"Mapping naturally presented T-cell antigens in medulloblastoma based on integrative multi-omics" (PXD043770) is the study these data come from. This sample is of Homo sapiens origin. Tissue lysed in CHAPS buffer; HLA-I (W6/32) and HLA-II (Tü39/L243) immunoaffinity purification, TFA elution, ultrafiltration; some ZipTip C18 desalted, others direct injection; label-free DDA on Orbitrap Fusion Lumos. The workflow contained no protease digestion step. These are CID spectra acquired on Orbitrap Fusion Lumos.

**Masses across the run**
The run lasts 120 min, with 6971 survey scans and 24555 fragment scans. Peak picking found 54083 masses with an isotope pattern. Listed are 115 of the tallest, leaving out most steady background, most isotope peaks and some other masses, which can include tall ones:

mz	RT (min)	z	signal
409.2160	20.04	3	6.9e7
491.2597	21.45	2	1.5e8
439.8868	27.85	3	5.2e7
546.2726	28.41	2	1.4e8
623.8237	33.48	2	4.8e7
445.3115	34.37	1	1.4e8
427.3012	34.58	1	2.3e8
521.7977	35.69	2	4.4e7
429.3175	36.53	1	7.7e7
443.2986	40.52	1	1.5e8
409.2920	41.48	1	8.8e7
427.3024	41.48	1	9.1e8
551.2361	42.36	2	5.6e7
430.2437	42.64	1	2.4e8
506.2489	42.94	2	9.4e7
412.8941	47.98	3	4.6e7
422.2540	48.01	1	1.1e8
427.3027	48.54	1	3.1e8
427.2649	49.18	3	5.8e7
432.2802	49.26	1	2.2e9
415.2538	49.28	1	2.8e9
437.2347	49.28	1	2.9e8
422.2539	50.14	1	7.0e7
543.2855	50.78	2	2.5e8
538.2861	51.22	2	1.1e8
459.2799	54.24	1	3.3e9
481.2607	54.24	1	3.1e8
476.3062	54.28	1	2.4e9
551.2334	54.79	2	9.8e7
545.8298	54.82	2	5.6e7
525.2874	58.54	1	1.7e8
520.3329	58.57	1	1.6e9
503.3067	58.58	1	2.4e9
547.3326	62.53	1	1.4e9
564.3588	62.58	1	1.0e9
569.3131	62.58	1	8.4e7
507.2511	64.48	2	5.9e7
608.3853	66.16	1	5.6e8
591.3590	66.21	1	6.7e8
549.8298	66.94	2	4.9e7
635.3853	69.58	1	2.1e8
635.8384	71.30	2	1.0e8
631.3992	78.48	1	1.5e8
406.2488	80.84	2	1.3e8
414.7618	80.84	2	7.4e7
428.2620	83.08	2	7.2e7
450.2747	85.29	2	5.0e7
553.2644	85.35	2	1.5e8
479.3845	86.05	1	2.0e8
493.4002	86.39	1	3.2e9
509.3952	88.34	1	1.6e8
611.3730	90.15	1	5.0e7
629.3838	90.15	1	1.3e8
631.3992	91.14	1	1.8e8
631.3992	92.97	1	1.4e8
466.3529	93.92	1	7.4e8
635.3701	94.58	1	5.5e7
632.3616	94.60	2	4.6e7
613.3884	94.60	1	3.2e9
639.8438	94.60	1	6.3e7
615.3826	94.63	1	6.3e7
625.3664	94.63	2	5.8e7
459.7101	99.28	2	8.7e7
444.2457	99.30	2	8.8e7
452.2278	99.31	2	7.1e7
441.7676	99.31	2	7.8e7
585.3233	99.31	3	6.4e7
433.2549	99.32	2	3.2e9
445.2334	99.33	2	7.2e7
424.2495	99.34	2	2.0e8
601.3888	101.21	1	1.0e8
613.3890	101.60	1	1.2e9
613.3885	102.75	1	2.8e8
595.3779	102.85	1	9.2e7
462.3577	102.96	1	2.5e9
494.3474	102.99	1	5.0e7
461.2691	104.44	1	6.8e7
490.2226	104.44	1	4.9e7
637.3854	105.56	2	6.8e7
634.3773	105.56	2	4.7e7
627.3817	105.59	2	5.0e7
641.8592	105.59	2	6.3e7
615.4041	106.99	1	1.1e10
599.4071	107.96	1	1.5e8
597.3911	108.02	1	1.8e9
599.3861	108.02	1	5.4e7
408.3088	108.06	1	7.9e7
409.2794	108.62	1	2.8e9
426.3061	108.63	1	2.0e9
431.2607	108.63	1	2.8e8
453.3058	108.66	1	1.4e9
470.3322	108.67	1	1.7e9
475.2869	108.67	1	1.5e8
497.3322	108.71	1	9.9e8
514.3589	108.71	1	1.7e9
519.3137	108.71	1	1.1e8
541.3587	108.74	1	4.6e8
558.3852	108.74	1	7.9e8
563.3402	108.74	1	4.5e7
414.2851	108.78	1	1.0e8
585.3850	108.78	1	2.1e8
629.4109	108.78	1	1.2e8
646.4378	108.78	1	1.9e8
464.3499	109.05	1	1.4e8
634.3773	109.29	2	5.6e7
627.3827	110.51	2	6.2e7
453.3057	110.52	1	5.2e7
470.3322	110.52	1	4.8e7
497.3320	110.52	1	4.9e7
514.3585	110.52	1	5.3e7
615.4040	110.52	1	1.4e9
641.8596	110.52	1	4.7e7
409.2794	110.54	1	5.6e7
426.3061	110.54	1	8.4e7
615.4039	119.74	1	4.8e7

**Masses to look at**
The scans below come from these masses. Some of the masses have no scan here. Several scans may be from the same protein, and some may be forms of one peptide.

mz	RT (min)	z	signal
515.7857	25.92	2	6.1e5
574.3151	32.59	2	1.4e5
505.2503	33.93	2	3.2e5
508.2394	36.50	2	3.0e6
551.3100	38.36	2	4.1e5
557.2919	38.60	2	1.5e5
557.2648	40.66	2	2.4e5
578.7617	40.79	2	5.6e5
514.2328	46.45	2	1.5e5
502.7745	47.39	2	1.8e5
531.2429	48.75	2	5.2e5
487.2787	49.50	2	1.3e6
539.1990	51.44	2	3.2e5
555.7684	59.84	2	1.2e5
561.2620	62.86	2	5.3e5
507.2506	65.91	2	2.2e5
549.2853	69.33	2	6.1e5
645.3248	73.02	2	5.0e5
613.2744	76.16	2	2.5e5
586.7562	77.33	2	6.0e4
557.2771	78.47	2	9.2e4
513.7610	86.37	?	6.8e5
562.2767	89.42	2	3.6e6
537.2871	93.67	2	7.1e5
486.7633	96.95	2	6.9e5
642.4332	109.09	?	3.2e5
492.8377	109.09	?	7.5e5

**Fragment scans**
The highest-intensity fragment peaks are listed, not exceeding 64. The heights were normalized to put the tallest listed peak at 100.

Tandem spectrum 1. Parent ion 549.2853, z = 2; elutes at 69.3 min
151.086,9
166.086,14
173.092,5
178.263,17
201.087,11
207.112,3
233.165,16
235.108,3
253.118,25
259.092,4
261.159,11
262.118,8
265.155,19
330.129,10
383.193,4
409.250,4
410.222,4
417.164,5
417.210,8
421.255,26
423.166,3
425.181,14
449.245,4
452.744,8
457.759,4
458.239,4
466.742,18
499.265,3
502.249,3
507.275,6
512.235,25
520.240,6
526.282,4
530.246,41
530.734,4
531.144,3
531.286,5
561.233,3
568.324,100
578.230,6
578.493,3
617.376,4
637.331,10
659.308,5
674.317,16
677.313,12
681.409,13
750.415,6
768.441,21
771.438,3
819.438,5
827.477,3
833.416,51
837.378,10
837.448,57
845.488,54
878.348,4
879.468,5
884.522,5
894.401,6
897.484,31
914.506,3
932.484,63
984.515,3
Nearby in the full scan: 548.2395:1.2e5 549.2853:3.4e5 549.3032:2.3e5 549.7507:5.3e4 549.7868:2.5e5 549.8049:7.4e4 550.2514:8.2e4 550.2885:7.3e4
Suggested sequence: AEESLFRVF
Confidence: 99%
Peak identities:
166.086 → y1
173.092 → a2
201.087 → b2
259.092 → internal EE
265.155 → y2
330.129 → b3
417.164 → b4
417.210 → b7++
421.255 → y3
449.245 → y7++
466.742 → b8++
502.249 → a5
512.235 → b5-H2O
530.246 → b5
568.324 → y4
659.308 → b6-H2O
677.313 → b6
681.409 → y5
768.441 → y6
833.416 → b7
879.468 → y7-H2O
897.484 → y7
932.484 → b8
Looks chimeric with: IFSIREVSF, 2+, precursor 549.30. Ions: y2 253.118, b2 261.159, b5 617.376, y5 637.331, y6 750.415, y7 837.448, b7 845.488, y8 984.515

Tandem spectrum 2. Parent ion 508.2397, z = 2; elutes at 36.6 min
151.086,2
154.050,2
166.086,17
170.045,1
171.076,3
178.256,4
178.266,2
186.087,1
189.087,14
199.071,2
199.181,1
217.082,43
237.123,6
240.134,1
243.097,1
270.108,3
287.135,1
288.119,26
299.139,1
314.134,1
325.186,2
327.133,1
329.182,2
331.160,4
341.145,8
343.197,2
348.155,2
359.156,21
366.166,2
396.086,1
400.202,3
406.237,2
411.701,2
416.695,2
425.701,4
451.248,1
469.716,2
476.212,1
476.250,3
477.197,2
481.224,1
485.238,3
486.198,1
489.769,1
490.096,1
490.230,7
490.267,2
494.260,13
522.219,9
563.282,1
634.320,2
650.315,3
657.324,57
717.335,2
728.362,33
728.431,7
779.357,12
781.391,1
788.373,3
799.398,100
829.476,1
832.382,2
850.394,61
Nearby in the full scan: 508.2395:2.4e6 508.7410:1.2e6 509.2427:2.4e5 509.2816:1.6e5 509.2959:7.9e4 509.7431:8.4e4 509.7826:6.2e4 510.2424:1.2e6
Suggested sequence: SEAAYKEAF
Confidence: 99%
Peak identities:
166.086 → y1
189.087 → a2
199.071 → b2-H2O
217.082 → b2
237.123 → y2
270.108 → b3-H2O
288.119 → b3
329.182 → internal KEA
331.160 → a4
341.145 → b4-H2O
348.155 → y3-H2O
359.156 → b4
366.166 → y3
400.202 → y7++
416.695 → b8-H2O++
425.701 → b8++
476.250 → y4-H2O
494.260 → y4
522.219 → b5
650.315 → b6
657.324 → y5
728.362 → y6
779.357 → b7
781.391 → y7-H2O
799.398 → y7
832.382 → b8-H2O
850.394 → b8

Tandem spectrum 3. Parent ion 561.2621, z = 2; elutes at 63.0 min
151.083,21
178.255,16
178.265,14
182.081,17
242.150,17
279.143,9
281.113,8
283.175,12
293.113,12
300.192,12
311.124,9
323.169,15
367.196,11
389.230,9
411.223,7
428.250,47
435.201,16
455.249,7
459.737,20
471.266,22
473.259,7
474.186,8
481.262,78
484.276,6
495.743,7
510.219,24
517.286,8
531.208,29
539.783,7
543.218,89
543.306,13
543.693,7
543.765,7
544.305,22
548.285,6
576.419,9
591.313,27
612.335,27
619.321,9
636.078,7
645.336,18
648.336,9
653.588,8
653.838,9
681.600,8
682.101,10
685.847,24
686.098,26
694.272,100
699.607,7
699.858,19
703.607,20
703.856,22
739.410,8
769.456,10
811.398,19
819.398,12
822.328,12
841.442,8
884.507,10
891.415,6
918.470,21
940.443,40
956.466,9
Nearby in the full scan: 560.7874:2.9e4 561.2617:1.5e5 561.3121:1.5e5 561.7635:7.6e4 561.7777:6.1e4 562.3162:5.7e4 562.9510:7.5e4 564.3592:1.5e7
Suggested sequence: SVLQYGYEY
Confidence: 99%
Peak identities:
182.081 → y1
293.113 → y2-H2O
300.192 → b3
311.124 → y2
411.223 → b4-NH3
428.250 → b4
474.186 → y3
531.208 → y4
591.313 → b5
648.336 → b6
694.272 → y5
811.398 → b7
822.328 → y6
940.443 → b8
Looks chimeric with: QELLQTQDF, 2+, precursor 561.28. Ions: y2 281.113, b4 484.276, y4 510.219, b5 612.335, b7 841.442, b8 956.466

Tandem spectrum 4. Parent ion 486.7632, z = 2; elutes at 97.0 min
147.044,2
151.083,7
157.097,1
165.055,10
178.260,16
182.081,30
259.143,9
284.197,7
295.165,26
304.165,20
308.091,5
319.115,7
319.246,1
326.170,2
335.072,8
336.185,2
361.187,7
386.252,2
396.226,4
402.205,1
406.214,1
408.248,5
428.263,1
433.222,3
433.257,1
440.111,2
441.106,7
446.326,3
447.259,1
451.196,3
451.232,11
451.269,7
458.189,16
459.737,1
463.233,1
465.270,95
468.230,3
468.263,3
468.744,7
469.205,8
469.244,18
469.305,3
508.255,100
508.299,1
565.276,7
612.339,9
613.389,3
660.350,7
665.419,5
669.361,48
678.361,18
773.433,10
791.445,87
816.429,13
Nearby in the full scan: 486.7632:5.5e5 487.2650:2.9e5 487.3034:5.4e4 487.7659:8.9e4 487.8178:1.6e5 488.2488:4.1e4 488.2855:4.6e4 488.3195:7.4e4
Suggested sequence: GVFGFGLLY
Confidence: 99%
Peak identities:
157.097 → b2
182.081 → y1
284.197 → internal GLL
295.165 → y2
304.165 → b3
361.187 → b4
408.248 → y3
447.259 → y4-H2O
451.232 → internal VFGF
465.270 → y4
508.255 → b5
565.276 → b6
612.339 → y5
660.350 → b7-H2O
669.361 → y6
678.361 → b7
773.433 → b8-H2O
791.445 → b8
816.429 → y7

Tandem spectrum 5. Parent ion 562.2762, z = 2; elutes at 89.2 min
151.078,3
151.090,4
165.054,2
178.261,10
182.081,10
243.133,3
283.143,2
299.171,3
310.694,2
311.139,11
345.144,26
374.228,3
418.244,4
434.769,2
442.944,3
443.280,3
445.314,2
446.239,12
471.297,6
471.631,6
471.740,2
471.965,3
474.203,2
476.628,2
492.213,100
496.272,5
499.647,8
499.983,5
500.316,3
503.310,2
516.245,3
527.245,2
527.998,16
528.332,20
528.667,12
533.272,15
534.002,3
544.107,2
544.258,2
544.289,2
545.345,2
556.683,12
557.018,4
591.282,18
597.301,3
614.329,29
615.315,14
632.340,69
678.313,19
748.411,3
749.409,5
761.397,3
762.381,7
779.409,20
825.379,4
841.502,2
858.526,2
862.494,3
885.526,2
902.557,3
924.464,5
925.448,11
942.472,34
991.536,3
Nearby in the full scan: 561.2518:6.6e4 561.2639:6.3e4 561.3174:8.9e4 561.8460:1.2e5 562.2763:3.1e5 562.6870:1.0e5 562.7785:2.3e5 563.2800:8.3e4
Suggested sequence: ALNFSVFYY
Confidence: 99%
Peak identities:
182.081 → y1
283.143 → internal FY-CO
299.171 → b3
311.139 → internal FY
345.144 → y2
418.244 → a4
446.239 → b4
474.203 → y3-H2O
492.213 → y3
516.245 → b5-NH3
533.272 → b5
591.282 → y4
614.329 → b6-H2O
615.315 → b6-NH3
632.340 → b6
678.313 → y5
761.397 → b7-H2O
762.381 → b7-NH3
779.409 → b7
825.379 → y6
924.464 → b8-H2O
925.448 → b8-NH3
942.472 → b8

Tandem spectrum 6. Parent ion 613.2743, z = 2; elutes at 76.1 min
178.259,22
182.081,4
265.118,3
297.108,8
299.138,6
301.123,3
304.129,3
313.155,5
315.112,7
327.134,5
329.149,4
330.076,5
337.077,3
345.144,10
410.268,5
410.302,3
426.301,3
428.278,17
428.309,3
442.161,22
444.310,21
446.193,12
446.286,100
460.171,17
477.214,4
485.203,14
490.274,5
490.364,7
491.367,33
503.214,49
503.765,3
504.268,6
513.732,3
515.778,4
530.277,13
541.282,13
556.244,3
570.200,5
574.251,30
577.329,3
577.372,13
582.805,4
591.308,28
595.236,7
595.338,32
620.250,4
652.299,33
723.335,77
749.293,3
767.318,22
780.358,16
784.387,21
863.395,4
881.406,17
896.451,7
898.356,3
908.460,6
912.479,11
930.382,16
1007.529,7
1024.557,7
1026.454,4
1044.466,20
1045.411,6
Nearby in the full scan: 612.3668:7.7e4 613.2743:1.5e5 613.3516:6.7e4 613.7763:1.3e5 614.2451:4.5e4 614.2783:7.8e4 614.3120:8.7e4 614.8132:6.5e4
Suggested sequence: YYDPLAGTYY
Confidence: 99%
Peak identities:
182.081 → y1
265.118 → internal TY
299.138 → a2
327.134 → b2
345.144 → y2
442.161 → b3
446.193 → y3
485.203 → y4-H2O
503.214 → y4
556.244 → y5-H2O
574.251 → y5
652.299 → b5
723.335 → b6
780.358 → b7
784.387 → y7
863.395 → b8-H2O
881.406 → b8
1026.454 → b9-H2O
1044.466 → b9

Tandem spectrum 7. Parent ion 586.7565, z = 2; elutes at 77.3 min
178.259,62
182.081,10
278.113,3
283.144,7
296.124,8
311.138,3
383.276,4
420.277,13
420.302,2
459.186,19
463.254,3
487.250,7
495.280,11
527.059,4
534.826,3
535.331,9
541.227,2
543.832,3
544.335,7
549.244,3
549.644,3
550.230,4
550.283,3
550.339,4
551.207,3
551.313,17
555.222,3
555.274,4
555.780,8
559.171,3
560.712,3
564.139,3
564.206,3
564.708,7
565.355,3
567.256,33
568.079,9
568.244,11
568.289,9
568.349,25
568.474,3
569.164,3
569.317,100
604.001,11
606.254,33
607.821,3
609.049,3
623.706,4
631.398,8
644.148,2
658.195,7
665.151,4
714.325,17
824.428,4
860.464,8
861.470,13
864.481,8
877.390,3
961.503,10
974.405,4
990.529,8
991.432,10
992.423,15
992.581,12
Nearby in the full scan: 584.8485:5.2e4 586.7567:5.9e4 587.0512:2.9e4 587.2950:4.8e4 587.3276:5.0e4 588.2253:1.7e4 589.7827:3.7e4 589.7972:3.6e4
Suggested sequence: FTGNFFYNY
Confidence: 99%
Peak identities:
182.081 → y1
278.113 → y2-H2O
296.124 → y2
459.186 → y3
549.244 → b5-H2O
550.230 → b5-NH3
567.256 → b5
606.254 → y4
714.325 → b6
877.390 → b7
974.405 → b8-NH3
991.432 → b8

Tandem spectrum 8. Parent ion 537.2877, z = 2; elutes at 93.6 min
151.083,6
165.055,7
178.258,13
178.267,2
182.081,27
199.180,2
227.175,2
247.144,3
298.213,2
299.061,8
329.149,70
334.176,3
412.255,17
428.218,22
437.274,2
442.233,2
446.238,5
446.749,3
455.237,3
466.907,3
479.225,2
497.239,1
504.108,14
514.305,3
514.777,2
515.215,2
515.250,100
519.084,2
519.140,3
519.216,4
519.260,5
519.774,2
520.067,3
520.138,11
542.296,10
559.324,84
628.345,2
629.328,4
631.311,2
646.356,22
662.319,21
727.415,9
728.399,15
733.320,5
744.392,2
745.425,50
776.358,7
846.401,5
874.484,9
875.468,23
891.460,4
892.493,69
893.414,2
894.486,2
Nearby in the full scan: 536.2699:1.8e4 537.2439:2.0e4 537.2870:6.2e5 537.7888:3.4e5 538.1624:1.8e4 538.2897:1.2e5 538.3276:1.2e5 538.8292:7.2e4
Suggested sequence: LALNFSVFY
Confidence: 99%
Peak identities:
182.081 → y1
247.144 → internal VF
298.213 → b3
329.149 → y2
334.176 → internal FSV
412.255 → b4
428.218 → y3
446.238 → internal ALNF
497.239 → y4-H2O
515.250 → y4
542.296 → b5-NH3
559.324 → b5
628.345 → b6-H2O
629.328 → b6-NH3
646.356 → b6
662.319 → y5
727.415 → b7-H2O
728.399 → b7-NH3
745.425 → b7
776.358 → y6
874.484 → b8-H2O
875.468 → b8-NH3
892.493 → b8

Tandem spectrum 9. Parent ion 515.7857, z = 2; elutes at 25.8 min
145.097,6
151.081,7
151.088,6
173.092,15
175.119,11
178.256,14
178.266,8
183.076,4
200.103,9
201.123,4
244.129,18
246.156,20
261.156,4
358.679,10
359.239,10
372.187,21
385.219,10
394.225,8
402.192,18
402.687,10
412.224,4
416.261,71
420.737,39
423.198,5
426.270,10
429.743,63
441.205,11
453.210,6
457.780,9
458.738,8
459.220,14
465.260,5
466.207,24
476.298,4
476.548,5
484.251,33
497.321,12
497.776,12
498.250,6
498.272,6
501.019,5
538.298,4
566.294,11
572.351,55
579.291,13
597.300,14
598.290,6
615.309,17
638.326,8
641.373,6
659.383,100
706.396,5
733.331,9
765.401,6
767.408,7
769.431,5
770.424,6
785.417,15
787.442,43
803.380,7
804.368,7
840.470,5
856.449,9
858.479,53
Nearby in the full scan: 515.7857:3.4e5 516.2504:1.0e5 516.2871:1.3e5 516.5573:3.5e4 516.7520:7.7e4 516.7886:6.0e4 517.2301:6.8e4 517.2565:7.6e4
Suggested sequence: TAAQSGVGLAR
Confidence: 99%
Peak identities:
145.097 → a2
173.092 → b2
175.119 → y1
200.103 → internal AQ
244.129 → b3
246.156 → y2
359.239 → y3
372.187 → b4
385.219 → y8-H2O++
394.225 → y8++
416.261 → y4
420.737 → y9-H2O++
429.743 → y9++
441.205 → b5-H2O
459.220 → b5
465.260 → y10++
572.351 → y6
597.300 → b7-H2O
615.309 → b7
641.373 → y7-H2O
659.383 → y7
767.408 → b9-H2O
769.431 → y8-H2O
785.417 → b9
787.442 → y8
840.470 → y9-H2O
856.449 → b10
858.479 → y9

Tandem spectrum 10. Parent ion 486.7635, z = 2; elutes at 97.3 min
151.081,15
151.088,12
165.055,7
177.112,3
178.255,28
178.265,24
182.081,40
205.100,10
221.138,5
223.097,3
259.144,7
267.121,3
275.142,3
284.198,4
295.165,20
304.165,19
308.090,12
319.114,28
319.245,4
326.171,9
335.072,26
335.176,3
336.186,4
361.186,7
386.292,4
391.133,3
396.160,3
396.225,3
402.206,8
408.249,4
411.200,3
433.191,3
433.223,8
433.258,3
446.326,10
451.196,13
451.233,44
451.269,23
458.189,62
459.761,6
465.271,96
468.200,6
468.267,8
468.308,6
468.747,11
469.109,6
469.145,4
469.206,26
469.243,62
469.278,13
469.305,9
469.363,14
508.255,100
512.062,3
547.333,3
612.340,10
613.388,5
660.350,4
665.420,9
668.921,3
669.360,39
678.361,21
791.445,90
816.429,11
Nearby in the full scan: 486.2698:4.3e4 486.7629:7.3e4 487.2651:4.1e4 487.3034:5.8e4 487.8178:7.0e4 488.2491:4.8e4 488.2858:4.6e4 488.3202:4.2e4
Same precursor as scan 4 and at about the same time. The peaks in common include that scan's b8, y1, y2, y3, y4, y5, y6 and y7.
Suggested sequence: GVFGFGLLY
Confidence: 99%
Peak identities:
182.081 → y1
284.198 → internal GLL
295.165 → y2
304.165 → b3
361.186 → b4
408.249 → y3
451.233 → internal VFGF
465.271 → y4
508.255 → b5
612.340 → y5
660.350 → b7-H2O
669.360 → y6
678.361 → b7
791.445 → b8
816.429 → y7

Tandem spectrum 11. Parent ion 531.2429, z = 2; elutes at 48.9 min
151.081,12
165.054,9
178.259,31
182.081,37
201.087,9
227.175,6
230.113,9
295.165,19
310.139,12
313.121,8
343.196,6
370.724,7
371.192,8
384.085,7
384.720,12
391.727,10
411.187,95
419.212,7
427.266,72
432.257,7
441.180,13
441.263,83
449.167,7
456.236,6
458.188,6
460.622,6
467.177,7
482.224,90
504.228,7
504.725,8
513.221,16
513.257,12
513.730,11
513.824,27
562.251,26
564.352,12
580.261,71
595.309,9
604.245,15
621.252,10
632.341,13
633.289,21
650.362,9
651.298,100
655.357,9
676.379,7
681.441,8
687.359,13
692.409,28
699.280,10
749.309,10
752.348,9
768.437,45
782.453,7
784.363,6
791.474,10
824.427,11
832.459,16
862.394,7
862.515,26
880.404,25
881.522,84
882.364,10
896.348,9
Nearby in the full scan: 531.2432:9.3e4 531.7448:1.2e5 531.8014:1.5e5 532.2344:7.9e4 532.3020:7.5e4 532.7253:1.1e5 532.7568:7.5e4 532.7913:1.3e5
Suggested sequence: ESSYIATQY
Confidence: 99%
Peak identities:
182.081 → y1
310.139 → y2
411.187 → y3
449.167 → b4-H2O
467.177 → b4
482.224 → y4
562.251 → b5-H2O
580.261 → b5
595.309 → y5
633.289 → b6-H2O
651.298 → b6
752.348 → b7
862.394 → b8-H2O
880.404 → b8
Looks chimeric with: AEAVQRLLY, 2+, precursor 531.80. Ions: b2 201.087, y2 295.165, b4 371.192, y4 564.352, y5 692.409, b7 768.437, y6 791.474, y7 862.515, b8 881.522

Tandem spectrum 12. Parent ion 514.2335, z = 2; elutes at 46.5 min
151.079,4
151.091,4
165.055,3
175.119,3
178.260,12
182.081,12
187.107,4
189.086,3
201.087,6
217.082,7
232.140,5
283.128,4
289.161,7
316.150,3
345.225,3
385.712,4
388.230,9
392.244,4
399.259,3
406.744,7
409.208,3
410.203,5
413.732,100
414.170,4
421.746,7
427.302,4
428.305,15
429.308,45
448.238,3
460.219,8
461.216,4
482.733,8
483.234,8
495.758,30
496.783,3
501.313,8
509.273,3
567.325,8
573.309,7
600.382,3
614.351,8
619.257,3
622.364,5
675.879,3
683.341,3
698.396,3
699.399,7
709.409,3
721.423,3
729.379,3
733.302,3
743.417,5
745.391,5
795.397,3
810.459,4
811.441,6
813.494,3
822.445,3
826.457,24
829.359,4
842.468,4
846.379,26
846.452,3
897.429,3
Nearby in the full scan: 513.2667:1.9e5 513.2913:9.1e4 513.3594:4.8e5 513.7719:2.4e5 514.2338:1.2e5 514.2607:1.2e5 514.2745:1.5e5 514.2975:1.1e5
Suggested sequence: SEVSDTNLY
Confidence: 90%
Peak identities:
182.081 → y1
189.086 → a2
217.082 → b2
316.150 → b3
409.208 → y3
619.257 → b6
733.302 → b7
829.359 → b8-NH3
846.379 → b8

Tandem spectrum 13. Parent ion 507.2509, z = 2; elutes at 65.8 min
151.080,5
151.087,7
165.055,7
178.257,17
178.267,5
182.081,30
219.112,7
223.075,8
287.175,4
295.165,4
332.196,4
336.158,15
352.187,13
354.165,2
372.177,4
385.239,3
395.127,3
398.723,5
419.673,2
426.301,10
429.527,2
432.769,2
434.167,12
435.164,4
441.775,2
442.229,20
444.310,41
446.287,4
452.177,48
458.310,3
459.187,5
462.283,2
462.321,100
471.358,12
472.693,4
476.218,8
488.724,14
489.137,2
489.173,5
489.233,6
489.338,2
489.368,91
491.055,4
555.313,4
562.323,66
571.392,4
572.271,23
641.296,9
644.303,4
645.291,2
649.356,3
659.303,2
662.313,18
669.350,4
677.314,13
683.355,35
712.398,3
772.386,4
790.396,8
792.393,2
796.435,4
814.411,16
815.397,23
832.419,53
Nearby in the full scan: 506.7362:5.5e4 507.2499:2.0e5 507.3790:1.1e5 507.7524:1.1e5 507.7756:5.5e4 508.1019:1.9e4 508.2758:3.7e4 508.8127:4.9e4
Suggested sequence: AEAGILNYY
Confidence: 95%
Peak identities:
182.081 → y1
442.229 → b5
459.187 → y3
555.313 → b6
572.271 → y4
669.350 → b7
814.411 → b8-H2O
815.397 → b8-NH3
832.419 → b8
Looks chimeric with: EEIFGTIGM[Oxidation], 2+, precursor 506.74. Ions: y2 223.075, y3 336.158, b3 372.177, y6 641.296, b6 677.314, b7 790.396

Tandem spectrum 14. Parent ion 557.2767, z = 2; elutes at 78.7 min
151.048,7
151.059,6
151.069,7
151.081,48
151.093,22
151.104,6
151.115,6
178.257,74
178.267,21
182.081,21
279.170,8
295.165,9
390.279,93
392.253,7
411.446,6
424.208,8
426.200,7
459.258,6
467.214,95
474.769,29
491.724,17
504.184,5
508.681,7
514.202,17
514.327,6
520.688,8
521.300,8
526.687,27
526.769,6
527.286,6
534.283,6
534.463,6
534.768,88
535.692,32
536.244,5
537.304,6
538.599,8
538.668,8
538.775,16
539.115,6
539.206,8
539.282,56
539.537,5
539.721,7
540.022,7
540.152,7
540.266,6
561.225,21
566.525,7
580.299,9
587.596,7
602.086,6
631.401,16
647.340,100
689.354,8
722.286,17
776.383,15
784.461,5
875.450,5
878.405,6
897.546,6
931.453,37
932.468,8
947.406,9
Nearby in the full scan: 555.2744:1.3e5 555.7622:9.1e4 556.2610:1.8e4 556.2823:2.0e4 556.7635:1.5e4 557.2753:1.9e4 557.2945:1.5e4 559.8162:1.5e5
Suggested sequence: SFVEALEVGY
Confidence: 99%
Peak identities:
182.081 → y1
467.214 → y4
580.299 → y5
647.340 → b6
776.383 → b7
875.450 → b8
932.468 → b9

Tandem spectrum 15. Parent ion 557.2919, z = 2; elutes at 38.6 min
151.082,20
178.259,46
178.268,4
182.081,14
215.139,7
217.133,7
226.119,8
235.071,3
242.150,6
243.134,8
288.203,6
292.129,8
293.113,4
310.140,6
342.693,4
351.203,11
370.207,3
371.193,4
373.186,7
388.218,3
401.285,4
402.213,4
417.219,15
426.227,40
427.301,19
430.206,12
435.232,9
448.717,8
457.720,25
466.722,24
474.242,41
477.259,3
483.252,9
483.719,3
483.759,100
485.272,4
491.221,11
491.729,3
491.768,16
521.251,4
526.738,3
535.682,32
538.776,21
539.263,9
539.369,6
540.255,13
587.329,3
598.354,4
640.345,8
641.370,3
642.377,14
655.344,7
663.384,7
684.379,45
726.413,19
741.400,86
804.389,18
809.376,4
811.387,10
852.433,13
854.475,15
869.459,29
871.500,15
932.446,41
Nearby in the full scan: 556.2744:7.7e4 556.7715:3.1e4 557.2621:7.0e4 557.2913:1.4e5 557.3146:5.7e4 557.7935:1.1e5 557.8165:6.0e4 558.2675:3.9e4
Suggested sequence: FPQGPIGGANR
Confidence: 99%
Peak identities:
217.133 → a2
342.693 → y7++
373.186 → b3
402.213 → a4
417.219 → y4
430.206 → b4
435.232 → y9++
474.242 → y5
483.759 → y10++
587.329 → y6
640.345 → b6
684.379 → y7
741.400 → y8
852.433 → y9-NH3
869.459 → y9

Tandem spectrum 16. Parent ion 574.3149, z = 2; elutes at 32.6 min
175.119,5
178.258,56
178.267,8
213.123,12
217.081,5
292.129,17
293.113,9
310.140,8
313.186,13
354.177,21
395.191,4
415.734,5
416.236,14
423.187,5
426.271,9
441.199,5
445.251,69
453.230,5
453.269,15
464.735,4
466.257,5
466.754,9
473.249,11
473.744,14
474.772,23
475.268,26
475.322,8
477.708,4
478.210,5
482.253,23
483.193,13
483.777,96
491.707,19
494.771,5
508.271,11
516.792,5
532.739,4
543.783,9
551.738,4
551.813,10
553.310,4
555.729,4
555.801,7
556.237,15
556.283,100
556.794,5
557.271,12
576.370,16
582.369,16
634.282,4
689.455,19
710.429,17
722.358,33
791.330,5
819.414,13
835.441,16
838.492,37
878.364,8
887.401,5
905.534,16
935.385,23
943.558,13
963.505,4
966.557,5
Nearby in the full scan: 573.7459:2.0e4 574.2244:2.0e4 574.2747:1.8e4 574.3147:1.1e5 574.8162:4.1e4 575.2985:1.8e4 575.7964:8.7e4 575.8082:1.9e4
Suggested sequence: LAQIRQQQY
Confidence: 99%
Peak identities:
292.129 → y2-H2O
293.113 → y2-NH3
310.140 → y2
313.186 → b3
426.271 → b4
473.744 → y7-NH3++
474.772 → b8-H2O++
475.268 → b8-NH3++
482.253 → y7++
483.777 → b8++
582.369 → b5
710.429 → b6
722.358 → y5
835.441 → y6
838.492 → b7
963.505 → y7
966.557 → b8

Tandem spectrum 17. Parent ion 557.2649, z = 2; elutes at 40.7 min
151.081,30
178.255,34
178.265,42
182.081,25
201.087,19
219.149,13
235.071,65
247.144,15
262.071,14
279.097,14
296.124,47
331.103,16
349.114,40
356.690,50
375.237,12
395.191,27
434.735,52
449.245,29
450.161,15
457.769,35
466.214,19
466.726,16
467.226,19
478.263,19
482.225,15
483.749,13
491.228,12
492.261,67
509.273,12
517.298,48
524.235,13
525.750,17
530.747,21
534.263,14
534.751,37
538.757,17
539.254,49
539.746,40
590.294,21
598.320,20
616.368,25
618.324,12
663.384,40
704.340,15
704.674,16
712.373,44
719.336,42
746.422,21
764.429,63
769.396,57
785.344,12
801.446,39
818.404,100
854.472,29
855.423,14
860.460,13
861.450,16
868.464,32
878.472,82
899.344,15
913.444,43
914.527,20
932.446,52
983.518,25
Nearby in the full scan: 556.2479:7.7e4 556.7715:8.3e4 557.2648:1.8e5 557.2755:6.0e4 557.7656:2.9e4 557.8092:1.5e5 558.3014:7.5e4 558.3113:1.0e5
Suggested sequence: AEKNFEVNY
Confidence: 99%
Peak identities:
182.081 → y1
201.087 → b2
279.097 → y2-NH3
296.124 → y2
395.191 → y3
466.726 → b8++
524.235 → y4
590.294 → b5
719.336 → b6
785.344 → y6
818.404 → b7
913.444 → y7
932.446 → b8

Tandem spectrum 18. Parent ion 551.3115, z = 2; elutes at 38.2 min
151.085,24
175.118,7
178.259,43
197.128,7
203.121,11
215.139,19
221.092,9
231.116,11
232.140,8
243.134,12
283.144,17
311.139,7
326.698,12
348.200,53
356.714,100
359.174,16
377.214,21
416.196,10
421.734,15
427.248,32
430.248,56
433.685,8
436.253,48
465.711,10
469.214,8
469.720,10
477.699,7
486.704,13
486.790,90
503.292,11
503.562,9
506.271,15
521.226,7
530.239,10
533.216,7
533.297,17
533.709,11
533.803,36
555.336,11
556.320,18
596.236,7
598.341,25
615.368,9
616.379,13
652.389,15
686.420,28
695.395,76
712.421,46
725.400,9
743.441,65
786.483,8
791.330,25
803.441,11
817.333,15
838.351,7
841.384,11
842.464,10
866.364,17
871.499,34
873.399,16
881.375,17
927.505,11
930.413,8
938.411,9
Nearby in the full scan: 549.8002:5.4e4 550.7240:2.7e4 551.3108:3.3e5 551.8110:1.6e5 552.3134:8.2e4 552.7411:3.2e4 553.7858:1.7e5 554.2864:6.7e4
Suggested sequence: EIFPGGIRGR
Confidence: 98%
Peak identities:
175.118 → y1
215.139 → a2
232.140 → y2
243.134 → b2
348.200 → y7-NH3++
356.714 → y7++
421.734 → y8-NH3++
430.248 → y8++
486.790 → y9++
598.341 → y6-NH3
615.368 → y6
695.395 → y7-NH3
712.421 → y7
842.464 → y8-NH3
927.505 → b9

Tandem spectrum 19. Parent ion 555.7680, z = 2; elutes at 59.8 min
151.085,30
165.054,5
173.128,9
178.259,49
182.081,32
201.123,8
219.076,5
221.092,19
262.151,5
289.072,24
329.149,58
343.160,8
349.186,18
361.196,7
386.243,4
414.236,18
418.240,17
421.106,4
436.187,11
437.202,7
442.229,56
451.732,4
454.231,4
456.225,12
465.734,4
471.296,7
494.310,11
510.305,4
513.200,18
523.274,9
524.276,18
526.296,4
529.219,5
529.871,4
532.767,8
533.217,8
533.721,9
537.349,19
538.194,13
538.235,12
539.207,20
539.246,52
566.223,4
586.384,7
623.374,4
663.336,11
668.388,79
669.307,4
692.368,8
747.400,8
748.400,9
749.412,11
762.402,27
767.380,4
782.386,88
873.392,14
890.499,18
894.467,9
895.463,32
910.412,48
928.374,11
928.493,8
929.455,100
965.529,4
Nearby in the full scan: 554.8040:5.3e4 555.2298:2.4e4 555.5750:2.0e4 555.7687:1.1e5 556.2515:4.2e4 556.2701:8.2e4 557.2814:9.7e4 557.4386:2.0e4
Suggested sequence: TVAEHMLFY
Confidence: 90%
Peak identities:
173.128 → a2
182.081 → y1
201.123 → b2
329.149 → y2
442.229 → y3
456.225 → b8-H2O++
669.307 → b6
782.386 → b7
910.412 → y7
929.455 → b8

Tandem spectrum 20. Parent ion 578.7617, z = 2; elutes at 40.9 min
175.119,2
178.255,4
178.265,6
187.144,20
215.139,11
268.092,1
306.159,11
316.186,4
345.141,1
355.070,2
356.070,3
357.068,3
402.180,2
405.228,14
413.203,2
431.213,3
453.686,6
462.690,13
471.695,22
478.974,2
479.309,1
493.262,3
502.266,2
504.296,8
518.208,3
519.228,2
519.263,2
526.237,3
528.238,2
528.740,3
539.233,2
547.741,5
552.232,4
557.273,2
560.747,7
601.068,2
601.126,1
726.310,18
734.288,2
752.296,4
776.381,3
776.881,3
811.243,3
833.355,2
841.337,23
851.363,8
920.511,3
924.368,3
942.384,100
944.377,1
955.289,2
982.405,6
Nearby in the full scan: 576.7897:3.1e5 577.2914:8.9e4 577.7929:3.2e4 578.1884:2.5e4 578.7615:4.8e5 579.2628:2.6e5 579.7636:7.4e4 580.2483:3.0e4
Suggested sequence: unassigned

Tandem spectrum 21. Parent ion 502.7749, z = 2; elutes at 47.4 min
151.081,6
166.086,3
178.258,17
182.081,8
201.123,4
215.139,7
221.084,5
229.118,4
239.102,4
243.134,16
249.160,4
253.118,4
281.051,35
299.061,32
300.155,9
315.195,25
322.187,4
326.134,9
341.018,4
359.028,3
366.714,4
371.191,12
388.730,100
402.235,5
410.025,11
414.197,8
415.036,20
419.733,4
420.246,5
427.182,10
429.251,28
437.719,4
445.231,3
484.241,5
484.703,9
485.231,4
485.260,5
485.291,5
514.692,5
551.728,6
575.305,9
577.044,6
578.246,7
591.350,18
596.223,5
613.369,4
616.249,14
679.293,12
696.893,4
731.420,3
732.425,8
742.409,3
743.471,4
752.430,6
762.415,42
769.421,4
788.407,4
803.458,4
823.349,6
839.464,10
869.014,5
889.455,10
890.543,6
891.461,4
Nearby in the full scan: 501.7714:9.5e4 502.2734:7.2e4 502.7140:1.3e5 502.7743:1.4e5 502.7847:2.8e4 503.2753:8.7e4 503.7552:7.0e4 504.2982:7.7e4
Suggested sequence: IEGNPKLSF
Confidence: 99%
Peak identities:
166.086 → y1
215.139 → a2
243.134 → b2
253.118 → y2
300.155 → b3
414.197 → b4
437.719 → y8-NH3++
591.350 → y5
752.430 → b7
762.415 → y7
839.464 → b8
891.461 → y8

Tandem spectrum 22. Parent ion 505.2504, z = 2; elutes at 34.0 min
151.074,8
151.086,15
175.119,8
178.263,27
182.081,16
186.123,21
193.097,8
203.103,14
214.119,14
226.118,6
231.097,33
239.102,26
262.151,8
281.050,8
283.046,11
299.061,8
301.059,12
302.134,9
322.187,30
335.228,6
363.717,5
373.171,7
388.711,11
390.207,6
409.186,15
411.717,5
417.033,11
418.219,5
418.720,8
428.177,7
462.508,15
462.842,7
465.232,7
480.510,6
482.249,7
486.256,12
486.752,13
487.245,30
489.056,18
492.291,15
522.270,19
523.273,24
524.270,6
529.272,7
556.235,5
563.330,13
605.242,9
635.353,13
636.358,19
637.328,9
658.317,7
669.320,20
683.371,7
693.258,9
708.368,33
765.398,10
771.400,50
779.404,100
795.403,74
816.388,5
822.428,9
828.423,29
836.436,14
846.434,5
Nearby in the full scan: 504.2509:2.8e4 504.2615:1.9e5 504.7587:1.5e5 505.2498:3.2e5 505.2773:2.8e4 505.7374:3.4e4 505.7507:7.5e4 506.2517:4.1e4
Suggested sequence: TEAARELGY
Confidence: 99%
Peak identities:
182.081 → y1
203.103 → a2
231.097 → b2
239.102 → y2
302.134 → b3
373.171 → b4
390.207 → y7++
529.272 → b5
637.328 → y5
658.317 → b6
708.368 → y6
771.400 → b7
779.404 → y7
828.423 → b8
Looks chimeric with: ATAELIM[Oxidation]SR, 2+, precursor 504.26. Ions: y1 175.119, y2 262.151, y3 409.186, b5 486.256, y4 522.270, y5 635.353

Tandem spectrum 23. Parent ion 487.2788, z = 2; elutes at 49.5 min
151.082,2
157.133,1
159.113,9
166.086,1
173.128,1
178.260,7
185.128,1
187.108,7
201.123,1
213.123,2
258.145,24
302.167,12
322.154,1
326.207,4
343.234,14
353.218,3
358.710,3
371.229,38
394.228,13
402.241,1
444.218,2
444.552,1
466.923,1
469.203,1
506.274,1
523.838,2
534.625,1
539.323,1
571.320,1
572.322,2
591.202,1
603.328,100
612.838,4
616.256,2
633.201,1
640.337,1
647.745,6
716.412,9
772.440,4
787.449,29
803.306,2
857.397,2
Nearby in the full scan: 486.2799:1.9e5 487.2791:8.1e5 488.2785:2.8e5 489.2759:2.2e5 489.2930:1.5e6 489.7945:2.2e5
Suggested sequence: SVALPAIM[Oxidation]R
Confidence: 99%
Peak identities:
157.133 → internal AL-CO
159.113 → a2
185.128 → internal AL
187.108 → b2
258.145 → b3
302.167 → y5++
322.154 → y2
343.234 → a4
353.218 → b4-H2O
358.710 → y6++
371.229 → b4
394.228 → y7++
506.274 → y4
539.323 → b6
603.328 → y5
716.412 → y6
787.449 → y7

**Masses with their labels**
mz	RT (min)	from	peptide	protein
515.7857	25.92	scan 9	TAAQSGVGLAR	EBF3 (or a close relative)
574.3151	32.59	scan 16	LAQIRQQQY	TLN1 (or a close relative)
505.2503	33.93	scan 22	TEAARELGY	HPF1
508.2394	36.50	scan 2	SEAAYKEAF	YWHAH
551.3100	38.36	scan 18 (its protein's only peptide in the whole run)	EIFPGGIRGR	SLC2A12 (rests on one peptide)
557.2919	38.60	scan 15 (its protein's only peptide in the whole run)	FPQGPIGGANR	LYPLA1 (rests on one peptide)
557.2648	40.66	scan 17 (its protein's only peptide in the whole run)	AEKNFEVNY	AKAP9 (rests on one peptide)
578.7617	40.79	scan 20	unlabelled	-
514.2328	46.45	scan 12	SEVSDTNLY	RIGI
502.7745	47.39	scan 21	IEGNPKLSF	RIGI
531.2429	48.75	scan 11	ESSYIATQY	LBR
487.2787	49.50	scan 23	SVALPAIM[Oxidation]R	TLN1
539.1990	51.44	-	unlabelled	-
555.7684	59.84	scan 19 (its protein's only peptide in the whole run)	TVAEHMLFY	ABCA4 (rests on one peptide)
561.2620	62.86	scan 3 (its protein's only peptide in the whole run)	SVLQYGYEY	SLC37A3 (rests on one peptide)
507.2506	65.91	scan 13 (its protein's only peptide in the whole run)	AEAGILNYY	ALKBH1 (rests on one peptide)
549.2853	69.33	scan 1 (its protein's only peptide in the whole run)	AEESLFRVF	EZH1 (rests on one peptide)
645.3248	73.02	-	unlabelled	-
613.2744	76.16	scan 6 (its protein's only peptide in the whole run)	YYDPLAGTYY	RBM6 (rests on one peptide)
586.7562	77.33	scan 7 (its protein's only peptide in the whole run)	FTGNFFYNY	DHCR7 (rests on one peptide)
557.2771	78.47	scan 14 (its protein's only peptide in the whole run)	SFVEALEVGY	PDE1C (rests on one peptide)
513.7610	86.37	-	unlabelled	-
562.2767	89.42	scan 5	ALNFSVFYY	YWHAH (or a close relative)
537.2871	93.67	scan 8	LALNFSVFY	YWHAH (or a close relative)
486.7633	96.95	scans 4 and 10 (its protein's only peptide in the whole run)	GVFGFGLLY	ZDHHC5 (rests on one peptide)
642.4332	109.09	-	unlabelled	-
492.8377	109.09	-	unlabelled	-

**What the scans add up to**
- Scans 2, 5 and 8: 3 peptides of 14-3-3 protein eta (YWHAH, Q04917). These scans cover residues 150-158 and 175-184 of its 246 residues. 2 of the peptides could also come from a close relative.
- Scans 12 and 21: 2 peptides of Antiviral innate immune response receptor RIG-I (RIGI, O95786). These scans cover residues 230-238 and 647-655 of its 925 residues.
- Scans 16 and 23: 2 peptides of Talin-1 (TLN1, Q9Y490). These scans cover residues 446-454 and 2522-2530 of its 2541 residues. 1 of the peptides could also come from a close relative.